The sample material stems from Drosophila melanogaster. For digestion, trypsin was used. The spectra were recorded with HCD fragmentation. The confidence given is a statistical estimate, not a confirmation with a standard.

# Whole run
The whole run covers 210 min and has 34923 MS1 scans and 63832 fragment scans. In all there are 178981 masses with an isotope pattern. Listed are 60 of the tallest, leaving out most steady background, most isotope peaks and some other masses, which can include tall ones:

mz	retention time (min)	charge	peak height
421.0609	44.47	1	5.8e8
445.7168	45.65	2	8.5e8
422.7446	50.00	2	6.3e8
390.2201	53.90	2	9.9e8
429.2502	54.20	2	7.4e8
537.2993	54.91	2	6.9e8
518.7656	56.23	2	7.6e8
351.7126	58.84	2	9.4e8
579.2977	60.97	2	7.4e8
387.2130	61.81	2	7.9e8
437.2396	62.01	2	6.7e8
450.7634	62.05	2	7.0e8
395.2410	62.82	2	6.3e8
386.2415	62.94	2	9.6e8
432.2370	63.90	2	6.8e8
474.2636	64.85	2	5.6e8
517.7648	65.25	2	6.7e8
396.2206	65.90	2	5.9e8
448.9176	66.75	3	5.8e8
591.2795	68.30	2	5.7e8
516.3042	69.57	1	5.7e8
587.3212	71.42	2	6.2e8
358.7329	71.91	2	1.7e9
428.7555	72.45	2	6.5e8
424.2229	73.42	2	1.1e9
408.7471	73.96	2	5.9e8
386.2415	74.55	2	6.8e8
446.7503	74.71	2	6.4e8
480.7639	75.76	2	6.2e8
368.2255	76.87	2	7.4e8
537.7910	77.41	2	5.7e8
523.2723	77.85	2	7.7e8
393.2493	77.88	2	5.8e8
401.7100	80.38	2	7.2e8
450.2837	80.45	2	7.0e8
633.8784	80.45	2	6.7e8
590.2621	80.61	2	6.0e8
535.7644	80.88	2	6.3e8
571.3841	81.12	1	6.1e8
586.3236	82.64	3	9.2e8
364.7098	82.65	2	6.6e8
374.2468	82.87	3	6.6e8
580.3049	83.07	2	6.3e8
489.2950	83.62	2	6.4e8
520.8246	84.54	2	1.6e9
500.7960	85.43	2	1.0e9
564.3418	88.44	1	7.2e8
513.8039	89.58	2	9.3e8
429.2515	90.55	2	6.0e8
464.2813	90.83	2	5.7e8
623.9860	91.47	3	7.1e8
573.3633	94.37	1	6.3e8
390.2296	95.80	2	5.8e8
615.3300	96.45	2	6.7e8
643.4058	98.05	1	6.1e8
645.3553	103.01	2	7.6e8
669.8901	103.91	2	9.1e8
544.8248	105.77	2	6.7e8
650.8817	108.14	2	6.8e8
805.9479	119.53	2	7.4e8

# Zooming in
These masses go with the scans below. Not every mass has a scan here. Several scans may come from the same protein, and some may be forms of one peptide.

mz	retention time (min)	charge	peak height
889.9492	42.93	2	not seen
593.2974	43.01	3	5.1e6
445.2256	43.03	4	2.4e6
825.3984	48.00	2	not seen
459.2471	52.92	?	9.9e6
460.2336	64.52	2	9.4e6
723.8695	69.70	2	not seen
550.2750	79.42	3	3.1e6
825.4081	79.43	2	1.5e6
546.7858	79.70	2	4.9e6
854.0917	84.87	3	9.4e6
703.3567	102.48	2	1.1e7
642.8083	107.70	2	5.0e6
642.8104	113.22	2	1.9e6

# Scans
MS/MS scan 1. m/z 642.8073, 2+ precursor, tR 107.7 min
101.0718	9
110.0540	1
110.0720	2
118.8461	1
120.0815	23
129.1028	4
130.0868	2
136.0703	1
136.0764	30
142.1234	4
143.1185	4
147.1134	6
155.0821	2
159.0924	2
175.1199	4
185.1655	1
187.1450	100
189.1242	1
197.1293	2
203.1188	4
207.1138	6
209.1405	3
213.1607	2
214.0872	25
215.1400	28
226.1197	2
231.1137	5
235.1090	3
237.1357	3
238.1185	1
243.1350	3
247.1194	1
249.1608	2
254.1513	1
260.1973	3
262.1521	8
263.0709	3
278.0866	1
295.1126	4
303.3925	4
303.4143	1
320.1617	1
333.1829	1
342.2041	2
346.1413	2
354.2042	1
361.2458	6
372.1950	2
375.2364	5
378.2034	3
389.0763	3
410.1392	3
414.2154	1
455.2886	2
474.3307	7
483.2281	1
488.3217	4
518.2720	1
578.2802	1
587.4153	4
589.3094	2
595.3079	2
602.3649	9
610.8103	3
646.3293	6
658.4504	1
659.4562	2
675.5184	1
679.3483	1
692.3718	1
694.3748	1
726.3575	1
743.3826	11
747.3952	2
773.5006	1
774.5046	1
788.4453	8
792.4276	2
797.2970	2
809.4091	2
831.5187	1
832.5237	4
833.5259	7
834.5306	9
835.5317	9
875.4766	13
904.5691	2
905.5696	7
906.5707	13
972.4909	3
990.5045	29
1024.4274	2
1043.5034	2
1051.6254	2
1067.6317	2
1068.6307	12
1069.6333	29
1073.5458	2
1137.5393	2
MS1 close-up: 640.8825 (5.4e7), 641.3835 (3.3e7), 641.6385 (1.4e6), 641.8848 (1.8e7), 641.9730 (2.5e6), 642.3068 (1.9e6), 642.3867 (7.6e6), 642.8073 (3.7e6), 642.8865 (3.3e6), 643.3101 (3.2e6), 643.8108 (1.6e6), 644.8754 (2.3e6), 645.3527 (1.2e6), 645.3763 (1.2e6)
Suggested sequence: FM[Oxidation]DSWNLISR
Confidence: very strong
Lower-ranked matches: -
Peak labels: 120.0815 = immonium F; 159.0924 = immonium W; 175.1199 = y1; 231.1137 = b2-CH4SO; 262.1521 = y2; 295.1126 = b2; 346.1413 = b3-CH4SO; 375.2364 = y3; 410.1392 = b3; 414.2154 = int WNL; 488.3217 = y4; 602.3649 = y5; 610.8103 = prec-CH4SO^2; 788.4453 = y6; 797.2970 = b6; 875.4766 = y7; 972.4909 = y8-H2O; 990.5045 = y8; 1073.5458 = y9-CH4SO; 1137.5393 = y9

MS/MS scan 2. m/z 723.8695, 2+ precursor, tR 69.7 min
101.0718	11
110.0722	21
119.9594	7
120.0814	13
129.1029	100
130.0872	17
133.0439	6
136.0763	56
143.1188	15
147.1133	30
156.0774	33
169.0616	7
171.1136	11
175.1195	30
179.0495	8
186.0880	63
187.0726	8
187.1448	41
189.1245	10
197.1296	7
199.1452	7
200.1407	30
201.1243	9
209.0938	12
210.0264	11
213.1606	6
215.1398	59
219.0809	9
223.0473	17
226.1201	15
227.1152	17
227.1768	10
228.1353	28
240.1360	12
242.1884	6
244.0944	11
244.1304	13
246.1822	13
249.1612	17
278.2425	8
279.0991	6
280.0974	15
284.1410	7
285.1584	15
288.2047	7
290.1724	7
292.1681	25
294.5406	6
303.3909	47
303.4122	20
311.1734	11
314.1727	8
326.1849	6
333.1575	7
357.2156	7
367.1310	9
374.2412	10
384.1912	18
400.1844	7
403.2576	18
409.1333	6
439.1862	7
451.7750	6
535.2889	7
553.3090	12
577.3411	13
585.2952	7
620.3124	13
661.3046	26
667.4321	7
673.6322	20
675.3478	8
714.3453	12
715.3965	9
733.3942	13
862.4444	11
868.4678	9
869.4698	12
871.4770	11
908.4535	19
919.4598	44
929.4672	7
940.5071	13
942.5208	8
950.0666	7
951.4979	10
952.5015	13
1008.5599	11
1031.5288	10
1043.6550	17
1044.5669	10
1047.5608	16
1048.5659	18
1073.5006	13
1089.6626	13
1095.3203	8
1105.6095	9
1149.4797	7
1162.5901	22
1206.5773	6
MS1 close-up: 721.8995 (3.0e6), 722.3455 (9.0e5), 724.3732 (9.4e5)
Suggested sequence: ANVDKGELMDQVK
Confidence: very strong
Lower-ranked matches: -
Peak labels: 101.0718 = immonium Q; 129.1029 = y1-H2O; 130.0872 = y1-NH3; 147.1133 = y1; 169.0616 = b2-NH3; 186.0880 = b2; 246.1822 = y2; 285.1584 = b3; 357.2156 = y3-NH3; 374.2412 = y3; 400.1844 = b4; 585.2952 = b6; 620.3124 = y5; 714.3453 = b7; 733.3942 = y6; 862.4444 = y7; 919.4598 = y8; 1047.5608 = y9; 1048.5659 = y9 isotope; 1073.5006 = b10; 1162.5901 = y10

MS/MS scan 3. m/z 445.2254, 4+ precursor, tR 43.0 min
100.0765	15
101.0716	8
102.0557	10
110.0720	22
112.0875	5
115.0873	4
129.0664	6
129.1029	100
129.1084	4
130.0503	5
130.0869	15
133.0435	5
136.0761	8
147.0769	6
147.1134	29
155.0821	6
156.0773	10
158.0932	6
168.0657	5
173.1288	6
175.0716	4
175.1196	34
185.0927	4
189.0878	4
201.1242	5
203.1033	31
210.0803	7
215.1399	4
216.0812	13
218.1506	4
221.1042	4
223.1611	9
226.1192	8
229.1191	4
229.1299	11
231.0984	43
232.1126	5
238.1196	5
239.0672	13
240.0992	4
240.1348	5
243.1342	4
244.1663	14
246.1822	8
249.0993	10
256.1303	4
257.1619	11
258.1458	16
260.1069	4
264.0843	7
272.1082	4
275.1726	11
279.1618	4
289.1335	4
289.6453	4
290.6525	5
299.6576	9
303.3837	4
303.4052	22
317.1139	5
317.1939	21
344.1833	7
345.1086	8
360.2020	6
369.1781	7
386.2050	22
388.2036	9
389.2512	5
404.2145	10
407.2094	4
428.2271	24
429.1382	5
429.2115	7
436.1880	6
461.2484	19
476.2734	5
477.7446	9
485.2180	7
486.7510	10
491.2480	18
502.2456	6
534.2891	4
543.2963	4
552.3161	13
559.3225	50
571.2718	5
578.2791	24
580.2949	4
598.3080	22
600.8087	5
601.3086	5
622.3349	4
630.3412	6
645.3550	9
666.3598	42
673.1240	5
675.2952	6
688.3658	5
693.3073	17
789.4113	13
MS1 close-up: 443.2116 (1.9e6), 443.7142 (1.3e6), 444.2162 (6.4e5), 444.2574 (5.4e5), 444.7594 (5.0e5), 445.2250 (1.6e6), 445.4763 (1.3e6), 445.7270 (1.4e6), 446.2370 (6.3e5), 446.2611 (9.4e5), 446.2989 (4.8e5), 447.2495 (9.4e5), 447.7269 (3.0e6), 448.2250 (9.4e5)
Suggested sequence: KC[Carbamidomethyl]VNKPGTSLDSSEQK
Confidence: very strong
Lower-ranked matches: -
Peak labels: 101.0716 = immonium Q; 102.0557 = immonium E; 129.1029 = y1-H2O; 130.0869 = y1-NH3; 133.0435 = immonium C(cam); 147.1134 = y1; 238.1196 = int PGT-H2O; 243.1342 = b6^3; 256.1303 = int PGT; 257.1619 = y2-H2O; 258.1458 = y2-NH3; 272.1082 = b2-NH3; 275.1726 = y2; 289.1335 = b2; 289.6453 = y5^2; 386.2050 = y3-H2O; 388.2036 = b3; 404.2145 = y3; 477.7446 = b9-H2O^2; 485.2180 = b4-NH3; 486.7510 = b9^2; 491.2480 = y4; 502.2456 = b4; 534.2891 = b10-H2O^2; 543.2963 = b10^2; 571.2718 = int PGTSLD; 578.2791 = y5; 600.8087 = b11^2; 601.3086 = b11^2 isotope; 630.3412 = b5; 675.2952 = y6-H2O; 693.3073 = y6

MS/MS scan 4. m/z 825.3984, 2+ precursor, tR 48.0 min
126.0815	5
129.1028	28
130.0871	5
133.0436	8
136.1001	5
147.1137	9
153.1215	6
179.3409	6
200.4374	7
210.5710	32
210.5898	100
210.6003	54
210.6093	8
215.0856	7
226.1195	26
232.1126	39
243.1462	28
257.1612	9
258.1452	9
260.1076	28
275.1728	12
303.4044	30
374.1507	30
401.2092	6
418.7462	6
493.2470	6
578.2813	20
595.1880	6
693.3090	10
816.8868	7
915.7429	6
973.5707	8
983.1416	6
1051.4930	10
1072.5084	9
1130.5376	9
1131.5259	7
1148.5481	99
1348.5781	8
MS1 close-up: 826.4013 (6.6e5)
Against scan 3, the neutral mass is about 128.09 Da lighter. Recurring here: that scan's y1, y2, y5 and y6. Moved by the same mass: that scan's b3 to 260.1076 (b2 here), b4 to 374.1507 (b3 here).
Suggested sequence: C[Carbamidomethyl]VNKPGTSLDSSEQK
Confidence: very strong
Lower-ranked matches: -
Peak labels: 129.1028 = y1-H2O; 130.0871 = y1-NH3; 133.0436 = a1; 147.1137 = y1; 232.1126 = a2; 243.1462 = int NK; 257.1612 = y2-H2O; 258.1452 = y2-NH3; 260.1076 = b2; 275.1728 = y2; 374.1507 = b3; 578.2813 = y5; 693.3090 = y6; 816.8868 = prec-NH3^2; 1051.4930 = y10; 1072.5084 = b10; 1130.5376 = y11-H2O; 1131.5259 = y11-NH3; 1148.5481 = y11

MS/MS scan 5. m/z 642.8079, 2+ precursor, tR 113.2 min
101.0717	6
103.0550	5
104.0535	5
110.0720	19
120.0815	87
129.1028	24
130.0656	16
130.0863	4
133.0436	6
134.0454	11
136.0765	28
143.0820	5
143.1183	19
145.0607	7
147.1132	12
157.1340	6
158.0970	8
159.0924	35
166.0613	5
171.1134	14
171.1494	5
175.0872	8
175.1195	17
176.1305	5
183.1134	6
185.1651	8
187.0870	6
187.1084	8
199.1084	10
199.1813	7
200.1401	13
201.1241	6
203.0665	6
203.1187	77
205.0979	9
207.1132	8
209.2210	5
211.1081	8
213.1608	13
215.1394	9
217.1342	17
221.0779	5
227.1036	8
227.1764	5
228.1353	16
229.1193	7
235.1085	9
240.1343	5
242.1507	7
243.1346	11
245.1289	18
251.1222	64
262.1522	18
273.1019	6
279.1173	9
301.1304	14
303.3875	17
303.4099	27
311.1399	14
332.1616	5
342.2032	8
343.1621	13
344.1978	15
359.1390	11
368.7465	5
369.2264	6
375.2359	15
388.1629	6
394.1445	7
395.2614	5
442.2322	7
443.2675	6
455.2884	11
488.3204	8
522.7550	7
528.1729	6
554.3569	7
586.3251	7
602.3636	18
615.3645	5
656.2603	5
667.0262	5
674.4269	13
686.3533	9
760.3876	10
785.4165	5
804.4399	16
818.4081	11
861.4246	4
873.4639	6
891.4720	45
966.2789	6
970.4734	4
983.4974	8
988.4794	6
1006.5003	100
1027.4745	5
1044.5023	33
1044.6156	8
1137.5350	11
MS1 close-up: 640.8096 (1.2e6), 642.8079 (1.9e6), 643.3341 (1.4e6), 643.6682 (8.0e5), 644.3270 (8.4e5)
The same precursor as scan 1, but 5 min later. A modification may sit on another residue here, which would move the fragments between the two sites. The peaks in common include scan 1's y1, y2, y3, y4, y5 and y9.
Suggested sequence: FMDSW[Oxidation]NLISR
Confidence: strong
Lower-ranked matches: -
Peak labels: 104.0535 = immonium M; 120.0815 = immonium F; 159.0924 = immonium W; 175.1195 = y1; 251.1222 = a2; 262.1522 = y2; 279.1173 = b2; 375.2359 = y3; 394.1445 = b3; 488.3204 = y4; 602.3636 = y5; 804.4399 = y6; 873.4639 = y7-H2O; 891.4720 = y7; 988.4794 = y8-H2O; 1006.5003 = y8; 1137.5350 = y9

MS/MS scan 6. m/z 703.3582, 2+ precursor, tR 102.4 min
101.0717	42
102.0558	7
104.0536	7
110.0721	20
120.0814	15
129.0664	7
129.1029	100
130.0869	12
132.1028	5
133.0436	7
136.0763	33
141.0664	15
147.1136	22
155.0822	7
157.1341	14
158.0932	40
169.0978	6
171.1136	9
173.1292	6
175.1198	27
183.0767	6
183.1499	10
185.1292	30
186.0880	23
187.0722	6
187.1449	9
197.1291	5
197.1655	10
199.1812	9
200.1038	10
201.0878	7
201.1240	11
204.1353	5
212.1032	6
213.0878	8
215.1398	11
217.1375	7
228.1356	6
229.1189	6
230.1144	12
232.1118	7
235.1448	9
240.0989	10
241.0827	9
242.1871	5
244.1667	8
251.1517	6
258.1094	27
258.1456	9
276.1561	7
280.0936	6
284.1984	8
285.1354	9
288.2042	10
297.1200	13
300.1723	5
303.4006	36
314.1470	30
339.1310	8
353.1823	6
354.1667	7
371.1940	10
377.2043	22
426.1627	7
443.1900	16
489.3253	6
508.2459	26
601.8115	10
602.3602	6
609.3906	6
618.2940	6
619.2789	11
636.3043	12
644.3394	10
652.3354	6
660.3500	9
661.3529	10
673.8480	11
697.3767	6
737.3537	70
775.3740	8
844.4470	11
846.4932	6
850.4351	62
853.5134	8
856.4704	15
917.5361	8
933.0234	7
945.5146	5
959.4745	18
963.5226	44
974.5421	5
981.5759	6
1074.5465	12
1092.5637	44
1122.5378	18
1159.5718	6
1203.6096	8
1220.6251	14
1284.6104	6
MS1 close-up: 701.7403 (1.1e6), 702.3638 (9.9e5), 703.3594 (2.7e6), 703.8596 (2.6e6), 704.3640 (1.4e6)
Suggested sequence: NAQELLTQMTEK
Confidence: very strong
Lower-ranked matches: -
Peak labels: 101.0717 = immonium Q; 102.0558 = immonium E; 104.0536 = immonium M; 129.1029 = y1-H2O; 130.0869 = y1-NH3; 147.1136 = y1; 158.0932 = a2; 186.0880 = b2; 258.1456 = y2-H2O; 276.1561 = y2; 297.1200 = b3-NH3; 314.1470 = b3; 353.1823 = int QEL-H2O; 371.1940 = int QEL; 377.2043 = y3; 426.1627 = b4-NH3; 443.1900 = b4; 508.2459 = y4; 601.8115 = y10-H2O^2; 618.2940 = y5-H2O; 619.2789 = y5-NH3; 636.3043 = y5; 652.3354 = b6-NH3; 737.3537 = y6; 850.4351 = y7; 945.5146 = y8-H2O; 963.5226 = y8; 1074.5465 = y9-H2O; 1092.5637 = y9; 1220.6251 = y10

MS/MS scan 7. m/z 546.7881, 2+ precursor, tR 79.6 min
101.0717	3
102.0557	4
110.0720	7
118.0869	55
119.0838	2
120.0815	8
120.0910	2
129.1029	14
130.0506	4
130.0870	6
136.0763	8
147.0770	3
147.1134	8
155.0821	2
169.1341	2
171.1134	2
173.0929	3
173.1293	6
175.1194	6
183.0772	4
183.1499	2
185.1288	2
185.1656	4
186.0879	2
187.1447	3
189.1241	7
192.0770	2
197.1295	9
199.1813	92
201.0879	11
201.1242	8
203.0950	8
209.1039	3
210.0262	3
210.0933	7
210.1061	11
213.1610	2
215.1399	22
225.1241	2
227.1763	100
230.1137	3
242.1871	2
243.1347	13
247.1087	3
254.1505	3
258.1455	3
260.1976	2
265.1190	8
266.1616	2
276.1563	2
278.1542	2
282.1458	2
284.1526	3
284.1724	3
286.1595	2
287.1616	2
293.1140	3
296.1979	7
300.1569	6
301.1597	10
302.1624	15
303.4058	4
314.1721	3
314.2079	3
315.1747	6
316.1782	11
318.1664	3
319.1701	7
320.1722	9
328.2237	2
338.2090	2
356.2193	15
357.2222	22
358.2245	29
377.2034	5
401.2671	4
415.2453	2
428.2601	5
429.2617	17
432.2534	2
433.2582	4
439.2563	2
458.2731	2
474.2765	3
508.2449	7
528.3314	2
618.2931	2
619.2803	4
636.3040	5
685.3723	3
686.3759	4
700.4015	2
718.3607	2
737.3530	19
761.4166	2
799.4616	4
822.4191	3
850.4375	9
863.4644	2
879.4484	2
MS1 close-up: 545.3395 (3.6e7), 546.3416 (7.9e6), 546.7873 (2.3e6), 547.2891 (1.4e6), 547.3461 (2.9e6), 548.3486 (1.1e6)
Compared with scan 6, this peptide measures about 313.14 Da lighter. Shared peaks include that scan's y1, y2, y3, y4, y5, y6 and y7.
Suggested sequence: ELLTQMTEK
Confidence: very strong
Lower-ranked matches: -
Peak labels: 101.0717 = immonium Q; 102.0557 = a1; 129.1029 = y1-H2O; 130.0870 = y1-NH3; 147.1134 = y1; 215.1399 = a2; 225.1241 = b2-H2O; 243.1347 = b2; 258.1455 = y2-H2O; 276.1563 = y2; 328.2237 = a3; 338.2090 = b3-H2O; 356.2193 = b3; 377.2034 = y3; 439.2563 = b4-H2O; 508.2449 = y4; 618.2931 = y5-H2O; 619.2803 = y5-NH3; 636.3040 = y5; 737.3530 = y6; 850.4375 = y7

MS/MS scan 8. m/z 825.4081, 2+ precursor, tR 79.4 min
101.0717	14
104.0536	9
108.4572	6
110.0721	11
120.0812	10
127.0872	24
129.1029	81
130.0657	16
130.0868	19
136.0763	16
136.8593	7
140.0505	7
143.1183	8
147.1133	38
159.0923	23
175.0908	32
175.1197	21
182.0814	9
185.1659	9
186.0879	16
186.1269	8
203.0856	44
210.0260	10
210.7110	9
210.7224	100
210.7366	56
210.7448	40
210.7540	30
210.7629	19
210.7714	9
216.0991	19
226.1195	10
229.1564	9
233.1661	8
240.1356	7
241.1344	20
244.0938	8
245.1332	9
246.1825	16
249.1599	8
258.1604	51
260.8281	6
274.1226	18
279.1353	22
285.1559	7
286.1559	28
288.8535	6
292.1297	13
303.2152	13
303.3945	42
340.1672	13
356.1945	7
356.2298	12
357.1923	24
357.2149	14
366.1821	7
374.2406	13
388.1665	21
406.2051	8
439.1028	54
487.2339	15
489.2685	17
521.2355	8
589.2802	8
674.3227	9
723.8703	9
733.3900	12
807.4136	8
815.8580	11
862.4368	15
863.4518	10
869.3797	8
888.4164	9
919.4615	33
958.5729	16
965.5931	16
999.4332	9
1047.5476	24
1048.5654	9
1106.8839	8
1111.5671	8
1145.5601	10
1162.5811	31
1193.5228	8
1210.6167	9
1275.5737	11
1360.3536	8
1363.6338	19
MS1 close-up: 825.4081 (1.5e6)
Suggested sequence: AMANVDKGELMDQVK isolated at M+1
Confidence: very strong
Lower-ranked matches: -
Peak labels: 101.0717 = immonium Q; 104.0536 = immonium M; 129.1029 = y1-H2O; 130.0868 = y1-NH3; 147.1133 = y1; 175.0908 = a2; 203.0856 = b2; 229.1564 = y2-NH3; 246.1825 = y2; 274.1226 = b3; 285.1559 = int ANV; 356.2298 = y3-H2O; 357.2149 = y3-NH3; 374.2406 = y3; 388.1665 = b4; 487.2339 = b5; 489.2685 = y4; 723.8703 = y13^2; 733.3900 = y6; 862.4368 = y7; 919.4615 = y8; 1047.5476 = y9; 1145.5601 = y10-NH3; 1162.5811 = y10; 1275.5737 = b12

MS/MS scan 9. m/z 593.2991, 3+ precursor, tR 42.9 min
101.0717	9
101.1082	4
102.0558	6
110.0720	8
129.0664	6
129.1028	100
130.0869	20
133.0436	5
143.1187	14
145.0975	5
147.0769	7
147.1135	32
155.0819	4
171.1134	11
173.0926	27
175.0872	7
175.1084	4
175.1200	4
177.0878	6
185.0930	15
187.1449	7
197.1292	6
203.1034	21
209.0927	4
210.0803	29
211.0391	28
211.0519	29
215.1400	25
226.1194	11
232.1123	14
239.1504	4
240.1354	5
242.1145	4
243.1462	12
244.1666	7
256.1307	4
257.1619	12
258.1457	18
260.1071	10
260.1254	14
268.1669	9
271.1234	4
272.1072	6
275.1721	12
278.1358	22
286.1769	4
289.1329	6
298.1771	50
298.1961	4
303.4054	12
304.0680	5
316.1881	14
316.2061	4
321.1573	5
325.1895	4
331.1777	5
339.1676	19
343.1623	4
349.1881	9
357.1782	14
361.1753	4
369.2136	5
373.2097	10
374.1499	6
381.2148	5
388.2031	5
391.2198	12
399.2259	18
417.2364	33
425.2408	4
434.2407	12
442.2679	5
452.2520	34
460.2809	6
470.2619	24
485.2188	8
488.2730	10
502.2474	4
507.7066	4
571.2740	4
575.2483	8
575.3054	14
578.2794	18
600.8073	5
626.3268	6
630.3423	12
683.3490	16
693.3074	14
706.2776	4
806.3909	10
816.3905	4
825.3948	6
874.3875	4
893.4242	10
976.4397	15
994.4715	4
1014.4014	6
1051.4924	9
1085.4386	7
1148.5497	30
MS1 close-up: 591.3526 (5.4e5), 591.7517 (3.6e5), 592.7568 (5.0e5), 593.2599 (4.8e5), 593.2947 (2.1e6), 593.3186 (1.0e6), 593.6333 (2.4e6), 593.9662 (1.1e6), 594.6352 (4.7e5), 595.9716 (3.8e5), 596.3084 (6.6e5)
Same neutral mass as scan 3, at another charge and at about the same time. Recurring here: scan 3's b3, b4, b5, b11^2, y1, y2, y5 and y6.
Suggested sequence: KC[Carbamidomethyl]VNKPGTSLDSSEQK
Confidence: very strong
Lower-ranked matches: -
Peak labels: 101.0717 = immonium Q; 101.1082 = a1; 102.0558 = immonium E; 129.1028 = y1-H2O; 130.0869 = y1-NH3; 133.0436 = immonium C(cam); 147.1135 = y1; 256.1307 = int PGT; 257.1619 = y2-H2O; 258.1457 = y2-NH3; 271.1234 = b2-H2O; 272.1072 = b2-NH3; 275.1721 = y2; 289.1329 = b2; 343.1623 = int PGTS; 374.1499 = int C[Carbamidomethyl]VN; 388.2031 = b3; 485.2188 = b4-NH3; 502.2474 = b4; 571.2740 = int PGTSLD; 578.2794 = y5; 600.8073 = b11^2; 630.3423 = b5; 693.3074 = y6; 806.3909 = y7; 816.3905 = b15^2; 825.3948 = y15^2; 893.4242 = y8; 994.4715 = y9; 1051.4924 = y10; 1148.5497 = y11

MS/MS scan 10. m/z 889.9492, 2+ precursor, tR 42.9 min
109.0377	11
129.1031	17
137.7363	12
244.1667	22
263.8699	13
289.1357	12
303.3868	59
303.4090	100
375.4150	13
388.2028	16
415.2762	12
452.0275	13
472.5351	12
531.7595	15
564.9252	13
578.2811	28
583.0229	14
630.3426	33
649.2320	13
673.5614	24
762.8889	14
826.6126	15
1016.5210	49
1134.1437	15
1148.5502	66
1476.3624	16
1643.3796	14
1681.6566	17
Suggested sequence: KC[Carbamidomethyl]VNKPGTSLDSSEQK isolated at M+1
Confidence: strong
Lower-ranked matches: -
Peak labels: 129.1031 = y1-H2O; 289.1357 = b2; 388.2028 = b3; 578.2811 = y5; 630.3426 = b5; 1148.5502 = y11

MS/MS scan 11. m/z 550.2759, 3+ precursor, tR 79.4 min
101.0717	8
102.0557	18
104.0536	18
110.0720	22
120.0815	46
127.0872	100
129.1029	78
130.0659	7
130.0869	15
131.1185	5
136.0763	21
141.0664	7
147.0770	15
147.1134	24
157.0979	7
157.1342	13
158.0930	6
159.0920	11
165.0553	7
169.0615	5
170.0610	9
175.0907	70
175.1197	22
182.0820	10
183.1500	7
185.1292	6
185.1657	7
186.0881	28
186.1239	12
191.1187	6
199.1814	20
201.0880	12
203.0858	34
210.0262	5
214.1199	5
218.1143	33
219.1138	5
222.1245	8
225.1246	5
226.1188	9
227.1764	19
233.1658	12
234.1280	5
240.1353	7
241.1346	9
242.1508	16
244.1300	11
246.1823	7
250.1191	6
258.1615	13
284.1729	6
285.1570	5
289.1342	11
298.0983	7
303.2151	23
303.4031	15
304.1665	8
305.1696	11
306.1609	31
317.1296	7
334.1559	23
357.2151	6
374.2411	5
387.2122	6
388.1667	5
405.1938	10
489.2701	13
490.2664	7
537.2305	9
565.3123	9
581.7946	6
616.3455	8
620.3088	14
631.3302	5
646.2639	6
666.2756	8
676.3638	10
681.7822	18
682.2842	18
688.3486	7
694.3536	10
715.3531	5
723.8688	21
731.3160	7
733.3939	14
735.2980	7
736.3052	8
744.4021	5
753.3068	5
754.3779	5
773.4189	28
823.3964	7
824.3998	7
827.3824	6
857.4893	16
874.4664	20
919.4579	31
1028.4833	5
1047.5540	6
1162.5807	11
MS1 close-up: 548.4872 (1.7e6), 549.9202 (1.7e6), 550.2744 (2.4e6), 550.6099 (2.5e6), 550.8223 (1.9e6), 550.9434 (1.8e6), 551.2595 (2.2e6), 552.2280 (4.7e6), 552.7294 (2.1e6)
Compared with scan 2, this peptide measures about 202.08 Da heavier. Shared peaks include scan 2's y1, y2, y3, y5, y6, y8, y9 and y10. Moved by the same mass: scan 2's b2 to 388.1667 (b4 here).
Suggested sequence: AMANVDKGELMDQVK
Confidence: very strong
Lower-ranked matches: -
Peak labels: 101.0717 = immonium Q; 102.0557 = immonium E; 104.0536 = immonium M; 129.1029 = y1-H2O; 130.0869 = y1-NH3; 147.1134 = y1; 175.0907 = a2; 203.0858 = b2; 246.1823 = y2; 285.1570 = int ANV; 317.1296 = int MAN; 357.2151 = y3-NH3; 374.2411 = y3; 388.1667 = b4; 489.2701 = y4; 581.7946 = y10^2; 620.3088 = y5; 631.3302 = y11^2; 688.3486 = y12^2; 715.3531 = y13-NH3^2; 723.8688 = y13^2; 733.3939 = y6; 919.4579 = y8; 1047.5540 = y9; 1162.5807 = y10

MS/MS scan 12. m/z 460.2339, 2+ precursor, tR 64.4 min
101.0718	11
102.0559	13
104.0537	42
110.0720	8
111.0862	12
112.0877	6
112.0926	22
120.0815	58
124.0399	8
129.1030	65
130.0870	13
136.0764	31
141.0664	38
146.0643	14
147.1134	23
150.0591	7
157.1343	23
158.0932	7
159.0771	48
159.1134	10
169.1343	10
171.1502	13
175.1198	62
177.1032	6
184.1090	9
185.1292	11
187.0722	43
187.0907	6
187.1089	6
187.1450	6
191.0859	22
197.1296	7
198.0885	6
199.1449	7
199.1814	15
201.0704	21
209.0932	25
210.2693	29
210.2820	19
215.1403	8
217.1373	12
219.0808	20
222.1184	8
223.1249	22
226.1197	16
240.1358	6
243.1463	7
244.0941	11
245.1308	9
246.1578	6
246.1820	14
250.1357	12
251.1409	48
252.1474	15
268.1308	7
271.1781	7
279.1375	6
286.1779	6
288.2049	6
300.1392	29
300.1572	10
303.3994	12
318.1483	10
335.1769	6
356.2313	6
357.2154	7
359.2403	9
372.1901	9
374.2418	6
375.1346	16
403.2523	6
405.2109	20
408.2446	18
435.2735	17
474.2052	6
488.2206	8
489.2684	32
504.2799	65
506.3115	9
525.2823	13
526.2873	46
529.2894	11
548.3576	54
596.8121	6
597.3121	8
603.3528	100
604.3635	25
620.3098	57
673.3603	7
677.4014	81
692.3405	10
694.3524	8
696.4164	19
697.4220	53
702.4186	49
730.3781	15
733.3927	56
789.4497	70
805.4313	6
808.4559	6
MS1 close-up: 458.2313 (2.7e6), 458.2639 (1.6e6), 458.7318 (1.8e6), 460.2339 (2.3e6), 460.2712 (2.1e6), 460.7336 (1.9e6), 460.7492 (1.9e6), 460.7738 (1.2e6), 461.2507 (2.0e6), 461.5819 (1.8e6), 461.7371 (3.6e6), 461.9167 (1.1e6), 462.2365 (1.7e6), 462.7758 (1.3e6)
Relative to scan 2, this peptide measures about 527.27 Da lighter. The peaks in common include scan 2's y1, y2, y3, y5 and y6. Moved by the same mass: scan 2's b7 to 187.0722 (b2 here).
Suggested sequence: GELMDQVK
Confidence: very strong
Lower-ranked matches: -
Peak labels: 101.0718 = immonium Q; 102.0559 = immonium E; 104.0537 = immonium M; 129.1030 = y1-H2O; 130.0870 = y1-NH3; 147.1134 = y1; 159.0771 = a2; 187.0722 = b2; 246.1820 = y2; 300.1572 = b3; 356.2313 = y3-H2O; 357.2154 = y3-NH3; 374.2418 = y3; 489.2684 = y4; 620.3098 = y5; 733.3927 = y6

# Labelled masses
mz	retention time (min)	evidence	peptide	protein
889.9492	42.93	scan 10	KC[Carbamidomethyl]VNKPGTSLDSSEQK isolated at M+1	Mitochondrial import inner membrane translocase subunit (Q0E8V7)
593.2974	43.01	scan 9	KC[Carbamidomethyl]VNKPGTSLDSSEQK	Mitochondrial import inner membrane translocase subunit (Q0E8V7)
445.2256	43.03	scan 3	KC[Carbamidomethyl]VNKPGTSLDSSEQK	Mitochondrial import inner membrane translocase subunit (Q0E8V7)
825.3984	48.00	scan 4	C[Carbamidomethyl]VNKPGTSLDSSEQK	Mitochondrial import inner membrane translocase subunit (Q0E8V7)
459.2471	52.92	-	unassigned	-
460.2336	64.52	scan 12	GELMDQVK	Mitochondrial import inner membrane translocase subunit (Q0E8V7)
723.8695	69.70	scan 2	ANVDKGELMDQVK	Mitochondrial import inner membrane translocase subunit (Q0E8V7)
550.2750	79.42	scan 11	AMANVDKGELMDQVK	Mitochondrial import inner membrane translocase subunit (Q0E8V7)
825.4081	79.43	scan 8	AMANVDKGELMDQVK isolated at M+1	Mitochondrial import inner membrane translocase subunit (Q0E8V7)
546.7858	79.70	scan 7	ELLTQMTEK	Mitochondrial import inner membrane translocase subunit (Q0E8V7)
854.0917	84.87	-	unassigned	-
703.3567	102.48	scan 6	NAQELLTQMTEK	Mitochondrial import inner membrane translocase subunit (Q0E8V7)
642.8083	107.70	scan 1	FM[Oxidation]DSWNLISR	Mitochondrial import inner membrane translocase subunit (Q0E8V7)
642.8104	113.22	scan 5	FMDSW[Oxidation]NLISR	Mitochondrial import inner membrane translocase subunit (Q0E8V7)

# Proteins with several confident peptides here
- Scans 1, 2, 3, 4, 5, 6, 7, 8, 9, 10, 11 and 12: 8 peptides of Mitochondrial import inner membrane translocase subunit (Dmel\CG34132, Q0E8V7). These scans cover residues 2-16, 23-34, 38-53 and 62-71 of its 84 residues.